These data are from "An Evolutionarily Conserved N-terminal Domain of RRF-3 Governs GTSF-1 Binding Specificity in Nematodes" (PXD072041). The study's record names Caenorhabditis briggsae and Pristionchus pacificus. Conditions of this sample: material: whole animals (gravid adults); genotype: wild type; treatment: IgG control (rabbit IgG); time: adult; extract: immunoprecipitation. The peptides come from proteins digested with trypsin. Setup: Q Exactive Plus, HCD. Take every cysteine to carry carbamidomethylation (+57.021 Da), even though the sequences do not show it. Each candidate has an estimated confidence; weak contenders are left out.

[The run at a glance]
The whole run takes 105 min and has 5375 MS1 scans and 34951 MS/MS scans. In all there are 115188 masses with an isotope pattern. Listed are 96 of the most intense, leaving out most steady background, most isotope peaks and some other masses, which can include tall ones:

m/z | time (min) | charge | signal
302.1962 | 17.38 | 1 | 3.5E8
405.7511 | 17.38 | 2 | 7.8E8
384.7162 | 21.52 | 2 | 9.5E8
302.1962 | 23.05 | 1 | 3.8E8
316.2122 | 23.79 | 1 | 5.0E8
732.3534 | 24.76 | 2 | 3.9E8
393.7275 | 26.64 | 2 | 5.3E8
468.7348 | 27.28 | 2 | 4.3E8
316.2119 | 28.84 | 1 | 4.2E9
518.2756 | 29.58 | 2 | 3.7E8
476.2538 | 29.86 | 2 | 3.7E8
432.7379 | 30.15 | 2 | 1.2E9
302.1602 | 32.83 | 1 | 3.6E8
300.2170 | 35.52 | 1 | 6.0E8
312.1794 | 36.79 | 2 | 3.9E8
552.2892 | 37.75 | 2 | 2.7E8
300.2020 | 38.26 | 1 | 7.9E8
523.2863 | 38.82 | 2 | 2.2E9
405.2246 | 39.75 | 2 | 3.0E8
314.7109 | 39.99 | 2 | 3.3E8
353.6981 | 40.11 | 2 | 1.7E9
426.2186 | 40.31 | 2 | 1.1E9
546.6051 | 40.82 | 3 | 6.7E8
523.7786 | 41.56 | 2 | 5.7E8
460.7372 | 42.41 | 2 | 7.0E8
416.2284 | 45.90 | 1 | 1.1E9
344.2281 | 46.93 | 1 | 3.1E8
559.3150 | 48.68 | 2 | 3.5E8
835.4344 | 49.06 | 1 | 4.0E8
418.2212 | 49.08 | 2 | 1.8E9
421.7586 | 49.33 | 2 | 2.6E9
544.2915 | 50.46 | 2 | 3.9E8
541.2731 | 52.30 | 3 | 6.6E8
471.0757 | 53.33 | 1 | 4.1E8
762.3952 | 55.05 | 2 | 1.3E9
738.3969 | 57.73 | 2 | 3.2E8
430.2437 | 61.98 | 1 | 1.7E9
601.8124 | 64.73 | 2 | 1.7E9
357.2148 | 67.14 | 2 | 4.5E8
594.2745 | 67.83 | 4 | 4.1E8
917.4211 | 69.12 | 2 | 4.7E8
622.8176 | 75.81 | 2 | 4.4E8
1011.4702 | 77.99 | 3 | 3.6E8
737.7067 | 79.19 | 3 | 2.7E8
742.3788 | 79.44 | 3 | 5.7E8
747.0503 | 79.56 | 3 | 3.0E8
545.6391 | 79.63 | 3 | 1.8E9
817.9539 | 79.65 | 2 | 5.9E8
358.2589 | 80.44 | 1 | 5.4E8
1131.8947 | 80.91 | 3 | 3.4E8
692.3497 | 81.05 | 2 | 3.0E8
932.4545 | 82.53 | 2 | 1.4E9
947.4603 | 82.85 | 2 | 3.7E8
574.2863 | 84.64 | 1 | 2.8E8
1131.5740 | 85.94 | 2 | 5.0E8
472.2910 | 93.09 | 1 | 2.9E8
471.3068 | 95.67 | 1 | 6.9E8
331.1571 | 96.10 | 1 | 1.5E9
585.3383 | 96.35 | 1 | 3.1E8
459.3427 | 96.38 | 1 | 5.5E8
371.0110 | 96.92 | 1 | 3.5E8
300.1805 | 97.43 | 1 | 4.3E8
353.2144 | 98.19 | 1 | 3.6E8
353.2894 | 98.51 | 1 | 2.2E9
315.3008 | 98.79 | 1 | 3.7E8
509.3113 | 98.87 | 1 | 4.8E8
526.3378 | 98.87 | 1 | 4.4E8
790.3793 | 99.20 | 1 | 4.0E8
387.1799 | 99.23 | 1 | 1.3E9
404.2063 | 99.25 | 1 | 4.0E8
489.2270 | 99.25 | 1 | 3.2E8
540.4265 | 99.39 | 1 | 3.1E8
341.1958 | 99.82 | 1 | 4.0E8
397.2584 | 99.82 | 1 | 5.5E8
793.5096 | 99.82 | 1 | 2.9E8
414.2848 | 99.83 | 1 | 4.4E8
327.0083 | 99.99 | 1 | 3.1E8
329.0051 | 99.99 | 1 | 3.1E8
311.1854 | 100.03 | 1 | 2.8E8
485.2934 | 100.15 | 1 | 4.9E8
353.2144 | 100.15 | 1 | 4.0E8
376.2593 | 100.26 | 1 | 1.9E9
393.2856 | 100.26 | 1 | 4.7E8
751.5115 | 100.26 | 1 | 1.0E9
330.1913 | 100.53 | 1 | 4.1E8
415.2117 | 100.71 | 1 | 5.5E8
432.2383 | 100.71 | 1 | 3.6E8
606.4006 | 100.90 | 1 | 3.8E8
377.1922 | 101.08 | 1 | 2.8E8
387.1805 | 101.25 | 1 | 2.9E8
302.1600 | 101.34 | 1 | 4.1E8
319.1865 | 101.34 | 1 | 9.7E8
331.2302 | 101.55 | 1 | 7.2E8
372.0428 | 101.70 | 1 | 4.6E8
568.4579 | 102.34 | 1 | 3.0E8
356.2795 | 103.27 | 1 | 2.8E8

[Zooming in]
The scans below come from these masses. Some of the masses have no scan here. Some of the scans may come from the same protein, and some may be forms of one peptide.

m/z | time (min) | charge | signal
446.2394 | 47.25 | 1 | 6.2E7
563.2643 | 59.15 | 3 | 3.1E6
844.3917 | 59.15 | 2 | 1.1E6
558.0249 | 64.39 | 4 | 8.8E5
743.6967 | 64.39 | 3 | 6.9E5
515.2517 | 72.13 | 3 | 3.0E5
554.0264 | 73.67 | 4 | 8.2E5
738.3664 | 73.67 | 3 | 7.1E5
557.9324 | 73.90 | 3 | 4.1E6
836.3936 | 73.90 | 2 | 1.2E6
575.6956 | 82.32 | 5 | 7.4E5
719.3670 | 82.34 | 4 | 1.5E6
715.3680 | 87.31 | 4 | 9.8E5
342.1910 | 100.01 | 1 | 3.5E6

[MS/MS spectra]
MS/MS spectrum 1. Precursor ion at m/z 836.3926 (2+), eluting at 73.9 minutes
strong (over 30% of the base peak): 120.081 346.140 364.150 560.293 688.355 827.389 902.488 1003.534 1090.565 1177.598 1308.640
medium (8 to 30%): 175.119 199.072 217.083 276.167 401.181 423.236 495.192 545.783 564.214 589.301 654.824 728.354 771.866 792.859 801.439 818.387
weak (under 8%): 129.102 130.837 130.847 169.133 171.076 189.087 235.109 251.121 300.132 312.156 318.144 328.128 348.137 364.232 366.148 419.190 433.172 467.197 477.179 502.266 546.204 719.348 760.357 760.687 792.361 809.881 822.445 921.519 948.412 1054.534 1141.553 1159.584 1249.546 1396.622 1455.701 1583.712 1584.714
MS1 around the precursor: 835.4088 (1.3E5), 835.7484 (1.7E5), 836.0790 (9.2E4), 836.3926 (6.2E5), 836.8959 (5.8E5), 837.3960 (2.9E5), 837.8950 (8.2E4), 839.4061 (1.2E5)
Matched peaks: {"imm(F)": 120.08, "y(1)": 175.12, "a(2)": 189.09, "b(2)-H2O": 199.07, "b(2)": 217.08, "int SF": 235.11, "y(2)": 276.17, "b(3)-H2O": 346.14, "int SFM-H2O": 348.14, "b(3)": 364.15, "int SFM": 366.15, "y(3)": 423.24, "a(4)": 467.20, "b(4)-H2O": 477.18, "b(4)": 495.19, "y(8) 2+": 502.27, "y(9) 2+": 545.78, "y(4)": 560.29, "b(5)-H2O": 564.21, "y(10) 2+": 589.30, "y(11) 2+": 654.82, "y(5)": 688.36, "y(12)-H2O 2+": 719.35, "y(12) 2+": 728.35, "y(13) 2+": 771.87, "y(6)": 801.44, "precursor-H2O 2+": 827.39, "y(7)": 902.49, "y(8)": 1003.53, "y(9)": 1090.57, "y(10)-H2O": 1159.58, "y(10)": 1177.60, "b(11)": 1249.55, "y(11)": 1308.64, "b(12)": 1396.62, "y(12)": 1455.70}
Putative IDs:
1. ESFMSSTTLQHFTR (confidence 0.99)
From: Uncharacterized protein (WBGene00104946, A0A8R1YFW3, Pristionchus pacificus)

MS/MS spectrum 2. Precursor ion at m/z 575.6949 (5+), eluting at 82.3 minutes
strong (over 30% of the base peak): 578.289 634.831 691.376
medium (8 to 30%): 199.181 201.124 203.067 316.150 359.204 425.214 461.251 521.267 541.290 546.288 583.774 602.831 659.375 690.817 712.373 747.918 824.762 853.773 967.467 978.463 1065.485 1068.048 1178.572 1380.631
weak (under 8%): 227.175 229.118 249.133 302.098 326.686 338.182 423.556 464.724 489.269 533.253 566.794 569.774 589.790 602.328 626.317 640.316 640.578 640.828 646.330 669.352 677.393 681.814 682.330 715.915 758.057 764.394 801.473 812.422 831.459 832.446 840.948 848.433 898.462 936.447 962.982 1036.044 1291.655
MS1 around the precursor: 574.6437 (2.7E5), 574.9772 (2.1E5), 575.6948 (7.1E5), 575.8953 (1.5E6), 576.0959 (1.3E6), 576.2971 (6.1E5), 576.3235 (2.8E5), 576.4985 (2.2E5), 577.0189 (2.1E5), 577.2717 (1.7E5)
Matched peaks: {"int IL-CO": 199.18, "int LS": 201.12, "b(2)": 203.07, "int IL": 227.18, "int DL": 229.12, "int EN(+0.98)G": 302.10, "b(3)": 316.15, "y(5) 2+": 326.69, "int SIH": 338.18, "y(3)": 359.20, "y(10) 3+": 423.56, "int SSIH": 425.21, "y(11) 3+": 461.25, "y(7) 2+": 464.72, "y(8)-CH4SO 2+": 489.27, "y(8) 2+": 521.27, "y(9)-CH4SO 2+": 546.29, "y(9)-NH3 2+": 569.77, "y(9) 2+": 578.29, "y(10)-CH4SO 2+": 602.83, "y(10)-NH3 2+": 626.32, "y(10) 2+": 634.83, "y(11)-CH4SO 2+": 659.38, "b(13)-H2O 2+": 681.81, "b(13) 2+": 690.82, "y(11) 2+": 691.38, "y(18) 3+": 712.37, "y(12)-CH4SO 2+": 715.92, "y(12) 2+": 747.92, "y(19) 3+": 758.06, "y(21) 3+": 824.76, "y(14) 2+": 840.95, "y(22) 3+": 853.77, "y(15) 2+": 898.46, "y(16) 2+": 962.98, "y(18) 2+": 1068.05, "b(13)": 1380.63}
Putative IDs:
1. SDLSSIHPLEN(+0.98)GEILLNLM(+15.99)EHRPSR (confidence 0.98)
From: Uncharacterized protein (WBGene00104946, A0A8R1YFW3, Pristionchus pacificus)

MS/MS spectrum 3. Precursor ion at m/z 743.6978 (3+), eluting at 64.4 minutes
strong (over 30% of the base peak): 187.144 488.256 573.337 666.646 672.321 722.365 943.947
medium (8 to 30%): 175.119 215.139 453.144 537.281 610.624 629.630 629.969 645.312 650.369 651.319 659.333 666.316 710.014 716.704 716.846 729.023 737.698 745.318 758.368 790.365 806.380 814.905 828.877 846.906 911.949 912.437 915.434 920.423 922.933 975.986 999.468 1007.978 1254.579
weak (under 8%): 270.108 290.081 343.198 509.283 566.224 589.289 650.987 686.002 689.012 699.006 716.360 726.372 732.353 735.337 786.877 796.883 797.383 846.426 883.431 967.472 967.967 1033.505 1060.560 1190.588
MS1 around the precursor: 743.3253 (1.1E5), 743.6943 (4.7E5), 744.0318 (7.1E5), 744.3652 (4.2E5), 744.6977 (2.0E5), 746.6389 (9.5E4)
Matched peaks: {"y(1)": 175.12, "a(2)": 187.14, "b(2)": 215.14, "b(3)": 343.20, "y(8) 2+": 488.26, "a(5)": 509.28, "b(5)": 537.28, "y(5)": 573.34, "y(16) 3+": 629.63, "y(16) 3+ 13C": 629.97, "b(6)": 650.37, "y(11) 2+": 659.33, "y(17) 3+": 672.32, "y(18) 3+": 710.01, "y(12) 2+": 716.85, "precursor-CH4SO 3+": 722.37, "precursor-H2O 3+": 737.70, "y(13)-CH4SO 2+": 758.37, "y(13) 2+": 790.37, "y(14)-CH4SO 2+": 814.91, "b(14) 2+": 828.88, "y(14) 2+": 846.91, "y(15)-CH4SO 2+": 883.43, "y(16)-CH4SO 2+": 911.95, "y(15) 2+": 915.43, "y(16) 2+": 943.95, "y(17)-NH3 2+": 999.47, "y(17) 2+": 1007.98, "b(11)-CH4SO": 1190.59, "b(11)": 1254.58}
Putative IDs:
1. TLQGHLM(+15.99)DLNDMRDPTVTR (confidence 0.99)
From: Uncharacterized protein (WBGene00104946, A0A8R1YFW3, Pristionchus pacificus)

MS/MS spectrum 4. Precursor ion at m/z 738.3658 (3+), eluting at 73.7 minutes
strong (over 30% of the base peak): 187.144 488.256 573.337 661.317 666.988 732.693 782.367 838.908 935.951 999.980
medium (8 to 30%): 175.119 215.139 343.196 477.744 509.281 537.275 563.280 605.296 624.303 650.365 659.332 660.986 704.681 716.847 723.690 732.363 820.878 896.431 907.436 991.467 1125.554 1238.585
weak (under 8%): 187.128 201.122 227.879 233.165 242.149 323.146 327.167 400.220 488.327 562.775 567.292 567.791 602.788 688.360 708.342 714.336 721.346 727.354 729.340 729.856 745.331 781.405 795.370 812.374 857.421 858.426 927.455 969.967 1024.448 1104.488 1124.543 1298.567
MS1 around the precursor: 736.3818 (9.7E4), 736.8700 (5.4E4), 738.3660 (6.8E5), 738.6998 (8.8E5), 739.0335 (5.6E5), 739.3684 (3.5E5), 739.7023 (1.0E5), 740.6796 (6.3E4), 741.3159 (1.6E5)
Compared with scan 3, this peptide measures about 16.00 Da lighter. Recurring here: that scan's b(3), b(5), b(6), y(1), y(5), y(8) 2+, y(11) 2+ and y(12) 2+. Moved by the same mass, divided by the ion's charge: that scan's b(11) to 1238.59, b(14) 2+ to 820.88, y(13) 2+ to 782.37, y(14) 2+ to 838.91, y(15) 2+ to 907.44.
Matched peaks: {"y(1)": 175.12, "a(2)": 187.14, "int TV": 201.12, "b(2)": 215.14, "int LQ": 242.15, "int QGH": 323.15, "b(3)": 343.20, "b(4)": 400.22, "y(8) 2+": 488.26, "a(5)": 509.28, "b(5)": 537.28, "y(5)": 573.34, "y(10) 2+": 602.79, "y(16) 3+": 624.30, "b(6)": 650.37, "y(11) 2+": 659.33, "y(17) 3+": 666.99, "y(6)": 688.36, "y(18) 3+": 704.68, "y(12) 2+": 716.85, "precursor-H2O 3+": 732.36, "precursor-NH3 3+": 732.69, "b(7)": 781.41, "y(13) 2+": 782.37, "b(14)-NH3 2+": 812.37, "b(14) 2+": 820.88, "y(14) 2+": 838.91, "b(8)": 896.43, "y(15) 2+": 907.44, "y(16) 2+": 935.95, "y(17)-NH3 2+": 991.47, "y(17) 2+": 999.98, "b(11)": 1238.59}
Putative IDs:
1. TLQGHLMDLNDMRDPTVTR (confidence 0.99)
From: Uncharacterized protein (WBGene00104946, A0A8R1YFW3, Pristionchus pacificus)

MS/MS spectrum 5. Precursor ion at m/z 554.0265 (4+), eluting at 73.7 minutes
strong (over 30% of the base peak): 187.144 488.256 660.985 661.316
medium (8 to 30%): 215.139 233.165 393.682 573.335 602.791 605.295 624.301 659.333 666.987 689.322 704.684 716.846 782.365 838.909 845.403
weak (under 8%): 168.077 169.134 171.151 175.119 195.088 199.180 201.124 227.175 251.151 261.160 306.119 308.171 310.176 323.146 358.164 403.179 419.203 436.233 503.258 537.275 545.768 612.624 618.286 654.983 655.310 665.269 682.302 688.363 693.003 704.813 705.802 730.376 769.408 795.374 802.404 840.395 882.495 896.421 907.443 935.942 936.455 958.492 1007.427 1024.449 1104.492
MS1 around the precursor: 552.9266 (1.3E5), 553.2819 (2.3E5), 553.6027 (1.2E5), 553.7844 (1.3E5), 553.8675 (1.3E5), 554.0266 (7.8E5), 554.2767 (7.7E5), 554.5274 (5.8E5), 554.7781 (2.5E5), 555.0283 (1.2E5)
The same neutral mass as scan 4, at another charge and at about the same time. Recurring here: scan 4's y(12) 2+, y(13) 2+, y(14) 2+, y(15) 2+, y(16) 2+, y(16) 3+, y(17) 3+ and y(18) 3+.
Matched peaks: {"y(1)": 175.12, "a(2)": 187.14, "int GH": 195.09, "int TV": 201.12, "b(2)": 215.14, "int HL": 251.15, "int GHL": 308.17, "int QGH": 323.15, "int DMR": 403.18, "int LQGH": 436.23, "y(8) 2+": 488.26, "b(5)": 537.28, "y(9) 2+": 545.77, "y(5)": 573.34, "y(10) 2+": 602.79, "y(15) 3+": 605.30, "y(16) 3+": 624.30, "y(11) 2+": 659.33, "y(17) 3+": 666.99, "y(6)": 688.36, "y(18) 3+": 704.68, "y(12) 2+": 716.85, "y(13) 2+": 782.37, "y(14) 2+": 838.91, "y(15) 2+": 907.44, "y(16) 2+": 935.94}
Putative IDs:
1. TLQGHLMDLNDMRDPTVTR (confidence 0.99)
From: Uncharacterized protein (WBGene00104946, A0A8R1YFW3, Pristionchus pacificus)

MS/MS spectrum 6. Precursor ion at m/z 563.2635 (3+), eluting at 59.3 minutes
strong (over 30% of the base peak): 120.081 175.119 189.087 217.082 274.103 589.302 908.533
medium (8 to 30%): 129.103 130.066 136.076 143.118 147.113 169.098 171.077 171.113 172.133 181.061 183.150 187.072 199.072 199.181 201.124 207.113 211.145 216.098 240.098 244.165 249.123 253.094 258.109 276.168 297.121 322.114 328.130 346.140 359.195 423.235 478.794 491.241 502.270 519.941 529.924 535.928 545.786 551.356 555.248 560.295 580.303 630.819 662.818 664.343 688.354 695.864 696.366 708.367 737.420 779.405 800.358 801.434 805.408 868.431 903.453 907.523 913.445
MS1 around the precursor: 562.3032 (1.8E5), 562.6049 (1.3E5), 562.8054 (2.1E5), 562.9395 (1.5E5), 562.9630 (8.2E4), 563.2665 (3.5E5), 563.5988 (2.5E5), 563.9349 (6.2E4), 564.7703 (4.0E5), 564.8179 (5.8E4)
Relative to scan 1, this peptide measures about 16.00 Da heavier. The peaks in common include that scan's y(2), y(3), y(4), y(5), y(6), y(8) 2+, y(9) 2+ and y(10) 2+. Shifted by that mass, divided by the ion's charge: that scan's y(11) 2+ to 662.82.
Matched peaks: {"imm(F)": 120.08, "y(1)": 175.12, "a(2)": 189.09, "b(2)-H2O": 199.07, "b(2)": 217.08, "y(2)": 276.17, "b(3)-H2O": 346.14, "y(3)": 423.24, "y(12) 3+": 491.24, "y(8) 2+": 502.27, "y(9) 2+": 545.79, "y(4)": 560.30, "y(10)-H2O 2+": 580.30, "y(10) 2+": 589.30, "y(11)-CH4SO 2+": 630.82, "y(11) 2+": 662.82, "y(5)": 688.35, "y(6)": 801.43}
Putative IDs:
1. ESFM(+15.99)SSTTLQHFTR (confidence 0.99)
From: Uncharacterized protein (WBGene00104946, A0A8R1YFW3, Pristionchus pacificus)

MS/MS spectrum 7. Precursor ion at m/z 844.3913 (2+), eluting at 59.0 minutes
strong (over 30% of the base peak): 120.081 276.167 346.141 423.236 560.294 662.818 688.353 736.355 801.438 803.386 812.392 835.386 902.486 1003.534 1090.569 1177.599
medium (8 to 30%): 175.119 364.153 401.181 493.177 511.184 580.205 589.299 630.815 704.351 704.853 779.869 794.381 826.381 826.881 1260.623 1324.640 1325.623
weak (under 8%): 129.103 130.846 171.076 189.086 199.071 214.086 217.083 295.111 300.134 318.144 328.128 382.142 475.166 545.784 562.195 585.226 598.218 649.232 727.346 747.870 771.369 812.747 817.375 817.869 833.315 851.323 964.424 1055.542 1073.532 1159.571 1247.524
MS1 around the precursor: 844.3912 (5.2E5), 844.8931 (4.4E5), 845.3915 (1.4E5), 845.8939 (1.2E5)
The same neutral mass as scan 6, at another charge and at about the same time. The peaks in common include scan 6's y(2), y(3), y(4), y(5), y(6), y(9) 2+, y(10) 2+ and y(11) 2+.
Matched peaks: {"imm(F)": 120.08, "y(1)": 175.12, "a(2)": 189.09, "b(2)-H2O": 199.07, "b(2)": 217.08, "y(2)": 276.17, "int FM(+15.99)": 295.11, "b(3)-H2O": 346.14, "b(3)": 364.15, "int SFM(+15.99)": 382.14, "y(3)": 423.24, "b(4)-H2O": 493.18, "b(4)": 511.18, "y(9) 2+": 545.78, "y(4)": 560.29, "b(5)-H2O": 580.21, "y(10) 2+": 589.30, "b(5)": 598.22, "y(11) 2+": 662.82, "y(5)": 688.35, "y(12)-CH4SO 2+": 704.35, "y(12)-CH4SO 2+ 13C": 704.85, "y(12)-H2O 2+": 727.35, "y(12) 2+": 736.36, "y(13)-CH4SO 2+": 747.87, "y(13) 2+": 779.87, "y(6)": 801.44, "precursor-CH4SO 2+": 812.39, "precursor-H2O 2+": 835.39, "y(7)": 902.49, "y(8)": 1003.53, "y(9)-NH3": 1073.53, "y(9)": 1090.57, "y(10)": 1177.60, "y(11)": 1324.64}
Putative IDs:
1. ESFM(+15.99)SSTTLQHFTR (confidence 0.99)
From: Uncharacterized protein (WBGene00104946, A0A8R1YFW3, Pristionchus pacificus)

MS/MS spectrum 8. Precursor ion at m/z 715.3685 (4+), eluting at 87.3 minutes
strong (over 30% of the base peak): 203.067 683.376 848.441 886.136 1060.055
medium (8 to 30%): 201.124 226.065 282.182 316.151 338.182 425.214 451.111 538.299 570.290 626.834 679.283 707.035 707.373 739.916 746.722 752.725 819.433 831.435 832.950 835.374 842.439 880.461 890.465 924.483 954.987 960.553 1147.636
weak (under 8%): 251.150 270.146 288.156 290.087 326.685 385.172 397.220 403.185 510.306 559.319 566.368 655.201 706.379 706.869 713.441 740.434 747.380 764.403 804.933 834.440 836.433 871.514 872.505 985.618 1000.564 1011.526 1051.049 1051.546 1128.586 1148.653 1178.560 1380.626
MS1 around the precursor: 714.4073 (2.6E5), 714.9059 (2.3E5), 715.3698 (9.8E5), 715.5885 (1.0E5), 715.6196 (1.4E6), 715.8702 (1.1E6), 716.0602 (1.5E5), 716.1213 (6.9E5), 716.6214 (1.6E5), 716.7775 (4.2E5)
Compared with scan 2, this peptide measures about 15.99 Da lighter. Recurring here: scan 2's b(2), b(3), b(13) and y(5) 2+. Moved by the same mass, divided by the ion's charge: scan 2's y(9) 2+ to 570.29, y(10) 2+ to 626.83, y(11) 2+ to 683.38, y(12) 2+ to 739.92, y(14) 2+ to 832.95.
Matched peaks: {"int LS": 201.12, "b(2)": 203.07, "int IH": 251.15, "a(3)": 288.16, "b(3)": 316.15, "y(5) 2+": 326.69, "int SIH": 338.18, "b(4)-H2O": 385.17, "b(4)": 403.19, "int SSIH": 425.21, "y(9) 2+": 570.29, "y(10) 2+": 626.83, "y(11) 2+": 683.38, "y(18) 3+": 707.04, "y(18) 3+ 13C": 707.37, "y(12) 2+": 739.92, "y(19) 3+": 752.73, "y(21) 3+": 819.43, "y(14) 2+": 832.95, "y(22) 3+": 848.44, "y(23) 3+": 886.14, "y(15) 2+": 890.47, "y(24) 3+": 924.48, "y(16) 2+": 954.99, "y(17) 2+": 1011.53, "y(18)-H2O 2+": 1051.05, "y(18)-NH3 2+": 1051.55, "y(18) 2+": 1060.06, "y(19) 2+": 1128.59, "b(13)": 1380.63}
Putative IDs:
1. SDLSSIHPLEN(+0.98)GEILLNLMEHRPSR (confidence 0.98)
From: Uncharacterized protein (WBGene00104946, A0A8R1YFW3, Pristionchus pacificus)

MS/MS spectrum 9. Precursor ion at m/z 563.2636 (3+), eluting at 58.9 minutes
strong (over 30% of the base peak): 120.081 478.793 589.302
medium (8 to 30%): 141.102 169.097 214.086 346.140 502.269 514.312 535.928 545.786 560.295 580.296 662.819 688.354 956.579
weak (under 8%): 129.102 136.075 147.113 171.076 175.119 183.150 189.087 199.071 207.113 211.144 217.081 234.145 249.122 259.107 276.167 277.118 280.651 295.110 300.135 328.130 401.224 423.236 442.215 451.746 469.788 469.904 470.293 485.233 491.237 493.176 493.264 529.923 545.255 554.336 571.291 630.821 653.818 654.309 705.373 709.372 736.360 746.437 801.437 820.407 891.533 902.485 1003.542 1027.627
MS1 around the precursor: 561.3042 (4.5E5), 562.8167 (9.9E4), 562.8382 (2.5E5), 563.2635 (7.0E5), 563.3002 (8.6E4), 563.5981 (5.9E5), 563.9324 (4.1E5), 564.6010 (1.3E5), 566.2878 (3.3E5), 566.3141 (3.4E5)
The same precursor as scan 6 and at about the same time. Recurring here: scan 6's y(4), y(5), y(6), y(8) 2+, y(9) 2+, y(10) 2+, y(11) 2+ and y(12) 3+.
Matched peaks: {"imm(F)": 120.08, "y(1)": 175.12, "a(2)": 189.09, "b(2)-H2O": 199.07, "b(2)": 217.08, "int FT": 249.12, "y(2)": 276.17, "y(4) 2+": 280.65, "int FM(+15.99)": 295.11, "b(3)-H2O": 346.14, "y(6) 2+": 401.22, "y(3)": 423.24, "y(11) 3+": 442.22, "y(7) 2+": 451.75, "y(12) 3+": 491.24, "b(4)-H2O": 493.18, "y(8)-H2O 2+": 493.26, "y(8) 2+": 502.27, "y(9) 2+": 545.79, "y(4)": 560.30, "y(10)-H2O 2+": 580.30, "y(10) 2+": 589.30, "y(11)-CH4SO 2+": 630.82, "y(11)-H2O 2+": 653.82, "y(11)-NH3 2+": 654.31, "y(11) 2+": 662.82, "y(5)": 688.35, "y(12) 2+": 736.36, "y(6)": 801.44, "y(7)": 902.49, "y(8)": 1003.54}
Putative IDs:
1. ESFM(+15.99)SSTTLQHFTR (confidence 0.99)
From: Uncharacterized protein (WBGene00104946, A0A8R1YFW3, Pristionchus pacificus)

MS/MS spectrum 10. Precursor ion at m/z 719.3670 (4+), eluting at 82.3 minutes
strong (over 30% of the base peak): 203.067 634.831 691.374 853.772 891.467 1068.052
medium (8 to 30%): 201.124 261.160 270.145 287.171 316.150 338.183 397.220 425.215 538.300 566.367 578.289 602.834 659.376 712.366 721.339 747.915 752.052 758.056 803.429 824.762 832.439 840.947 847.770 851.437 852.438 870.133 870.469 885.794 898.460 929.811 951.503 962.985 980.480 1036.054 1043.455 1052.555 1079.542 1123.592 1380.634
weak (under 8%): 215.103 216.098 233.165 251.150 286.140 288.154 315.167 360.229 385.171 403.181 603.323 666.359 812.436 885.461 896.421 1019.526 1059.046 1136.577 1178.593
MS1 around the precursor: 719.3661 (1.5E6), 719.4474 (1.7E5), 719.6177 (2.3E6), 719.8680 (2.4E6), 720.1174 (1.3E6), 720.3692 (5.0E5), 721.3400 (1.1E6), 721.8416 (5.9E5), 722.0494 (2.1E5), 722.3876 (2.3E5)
The same neutral mass as scan 2, at another charge and at about the same time. Shared peaks include that scan's y(14) 2+, y(15) 2+, y(16) 2+, y(18) 2+, y(18) 3+, y(19) 3+, y(21) 3+ and y(22) 3+.
Matched peaks: {"int LS": 201.12, "b(2)": 203.07, "int IH": 251.15, "a(3)": 288.15, "b(3)": 316.15, "int SIH": 338.18, "b(4)-H2O": 385.17, "b(4)": 403.18, "int SSIH": 425.22, "y(9) 2+": 578.29, "y(10)-CH4SO 2+": 602.83, "y(10) 2+": 634.83, "y(11)-CH4SO 2+": 659.38, "y(11) 2+": 691.37, "y(18) 3+": 712.37, "y(12) 2+": 747.92, "y(19) 3+": 758.06, "y(13)-H2O 2+": 803.43, "y(13) 2+": 812.44, "y(21) 3+": 824.76, "y(14)-NH3 2+": 832.44, "y(14) 2+": 840.95, "b(16)-H2O 2+": 851.44, "y(22) 3+": 853.77, "y(23) 3+": 891.47, "y(15) 2+": 898.46, "y(24) 3+": 929.81, "y(16) 2+": 962.99, "y(17) 2+": 1019.53, "y(18)-CH4SO 2+": 1036.05, "y(18)-H2O 2+": 1059.05, "y(18) 2+": 1068.05, "b(10)": 1079.54, "y(19) 2+": 1136.58, "b(13)": 1380.63}
Putative IDs:
1. SDLSSIHPLEN(+0.98)GEILLNLM(+15.99)EHRPSR (confidence 0.65)
2. SDLSSIHPLEN(+0.98)GEILLNLMEHRP(+15.99)SR (confidence 0.30)
From: Uncharacterized protein (WBGene00104946, A0A8R1YFW3, Pristionchus pacificus)

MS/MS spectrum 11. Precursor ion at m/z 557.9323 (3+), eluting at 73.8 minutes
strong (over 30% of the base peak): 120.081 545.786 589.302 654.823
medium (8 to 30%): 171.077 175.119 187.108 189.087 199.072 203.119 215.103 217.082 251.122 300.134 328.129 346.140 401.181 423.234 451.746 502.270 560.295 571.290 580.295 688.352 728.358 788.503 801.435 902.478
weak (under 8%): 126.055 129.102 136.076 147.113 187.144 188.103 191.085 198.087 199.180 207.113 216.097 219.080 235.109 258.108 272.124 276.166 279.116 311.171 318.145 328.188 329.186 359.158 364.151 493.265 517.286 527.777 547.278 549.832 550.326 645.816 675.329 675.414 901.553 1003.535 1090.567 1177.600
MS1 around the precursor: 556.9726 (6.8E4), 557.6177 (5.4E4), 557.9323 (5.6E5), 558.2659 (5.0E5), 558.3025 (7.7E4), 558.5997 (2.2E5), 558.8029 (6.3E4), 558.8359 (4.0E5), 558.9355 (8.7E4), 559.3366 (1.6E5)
The same neutral mass as scan 1, in a different charge state and at about the same time. The peaks in common include scan 1's y(8), y(8) 2+, y(9), y(9) 2+, y(10), y(10) 2+, y(11) 2+ and y(12) 2+.
Matched peaks: {"imm(F)": 120.08, "y(1)": 175.12, "a(2)": 189.09, "int MS-CO": 191.09, "b(2)-H2O": 199.07, "y(3)-H2O 2+": 203.12, "int SF-CO": 207.11, "b(2)": 217.08, "int MS": 219.08, "int SF": 235.11, "int FM-CO": 251.12, "y(2)": 276.17, "int FM": 279.12, "b(3)-H2O": 346.14, "b(3)": 364.15, "y(3)": 423.23, "y(7) 2+": 451.75, "y(8)-H2O 2+": 493.27, "y(8) 2+": 502.27, "y(9) 2+": 545.79, "y(4)": 560.30, "y(10)-H2O 2+": 580.30, "y(10) 2+": 589.30, "y(11)-H2O 2+": 645.82, "y(11) 2+": 654.82, "y(5)": 688.35, "y(12) 2+": 728.36, "y(6)": 801.44, "y(7)": 902.48, "y(8)": 1003.54, "y(9)": 1090.57, "y(10)": 1177.60}
Putative IDs:
1. ESFMSSTTLQHFTR (confidence 0.99)
From: Uncharacterized protein (WBGene00104946, A0A8R1YFW3, Pristionchus pacificus)

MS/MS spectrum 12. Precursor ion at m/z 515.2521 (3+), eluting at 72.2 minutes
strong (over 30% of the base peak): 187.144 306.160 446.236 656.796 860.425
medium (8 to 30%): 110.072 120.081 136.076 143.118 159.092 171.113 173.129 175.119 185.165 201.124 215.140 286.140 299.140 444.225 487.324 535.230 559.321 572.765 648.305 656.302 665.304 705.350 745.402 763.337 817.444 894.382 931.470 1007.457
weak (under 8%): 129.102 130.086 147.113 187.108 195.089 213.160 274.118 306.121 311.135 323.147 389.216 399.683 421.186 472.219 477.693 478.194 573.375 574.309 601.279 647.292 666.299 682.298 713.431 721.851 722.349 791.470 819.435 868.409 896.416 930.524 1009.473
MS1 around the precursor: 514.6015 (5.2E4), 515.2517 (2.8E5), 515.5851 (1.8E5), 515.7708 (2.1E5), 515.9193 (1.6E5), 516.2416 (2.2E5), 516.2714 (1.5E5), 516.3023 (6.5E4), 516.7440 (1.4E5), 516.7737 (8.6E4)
Against scan 4, the neutral mass is about 669.34 Da lighter. Shared peaks include that scan's b(2), b(8) and y(1). Moved by the same mass, divided by the ion's charge: scan 4's y(15) 2+ to 572.77 (y(9) 2+ here), y(16) 2+ to 601.28 (y(10) 2+ here), y(17) 2+ to 665.30 (y(11) 2+ here).
Matched peaks: {"imm(H)": 110.07, "y(1)": 175.12, "a(2)": 187.14, "int GH": 195.09, "b(2)": 215.14, "y(2)": 306.16, "int QGH": 323.15, "y(3)": 421.19, "y(4)": 535.23, "y(9) 2+": 572.77, "y(10) 2+": 601.28, "y(5)": 648.31, "y(11)-H2O 2+": 656.30, "y(11)-NH3 2+": 656.80, "y(11) 2+": 665.30, "y(12) 2+": 721.85, "y(12) 2+ 13C": 722.35, "y(6)": 763.34, "y(7)": 894.38, "b(8)": 896.42, "y(8)": 1007.46}
Putative IDs:
1. TLQGHLMDLNDMR (confidence 0.99)
From: Uncharacterized protein (WBGene00104946, A0A8R1YFW3, Pristionchus pacificus)

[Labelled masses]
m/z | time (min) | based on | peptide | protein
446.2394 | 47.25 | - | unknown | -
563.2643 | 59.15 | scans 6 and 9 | ESFM(+15.99)SSTTLQHFTR | Uncharacterized protein (A0A8R1YFW3)
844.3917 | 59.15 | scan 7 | ESFM(+15.99)SSTTLQHFTR | Uncharacterized protein (A0A8R1YFW3)
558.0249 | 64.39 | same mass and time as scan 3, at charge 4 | TLQGHLM(+15.99)DLNDMRDPTVTR | Uncharacterized protein (A0A8R1YFW3)
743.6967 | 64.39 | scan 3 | TLQGHLM(+15.99)DLNDMRDPTVTR | Uncharacterized protein (A0A8R1YFW3)
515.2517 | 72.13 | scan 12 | TLQGHLMDLNDMR | Uncharacterized protein (A0A8R1YFW3)
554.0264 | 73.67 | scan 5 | TLQGHLMDLNDMRDPTVTR | Uncharacterized protein (A0A8R1YFW3)
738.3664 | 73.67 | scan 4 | TLQGHLMDLNDMRDPTVTR | Uncharacterized protein (A0A8R1YFW3)
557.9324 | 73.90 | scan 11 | ESFMSSTTLQHFTR | Uncharacterized protein (A0A8R1YFW3)
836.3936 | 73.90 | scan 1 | ESFMSSTTLQHFTR | Uncharacterized protein (A0A8R1YFW3)
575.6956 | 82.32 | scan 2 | SDLSSIHPLEN(+0.98)GEILLNLM(+15.99)EHRPSR | Uncharacterized protein (A0A8R1YFW3)
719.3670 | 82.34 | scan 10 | SDLSSIHPLEN(+0.98)GEILLNLM(+15.99)EHRPSR (site uncertain) | Uncharacterized protein (A0A8R1YFW3)
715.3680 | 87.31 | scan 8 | SDLSSIHPLEN(+0.98)GEILLNLMEHRPSR | Uncharacterized protein (A0A8R1YFW3)
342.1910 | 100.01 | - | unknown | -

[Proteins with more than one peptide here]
- Scans 1, 2, 3, 4, 5, 6, 7, 8, 9, 10, 11 and 12: 4 peptides of Uncharacterized protein (WBGene00104946, A0A8R1YFW3, Pristionchus pacificus). These scans cover residues 216-254 and 267-285 of its 3682 residues.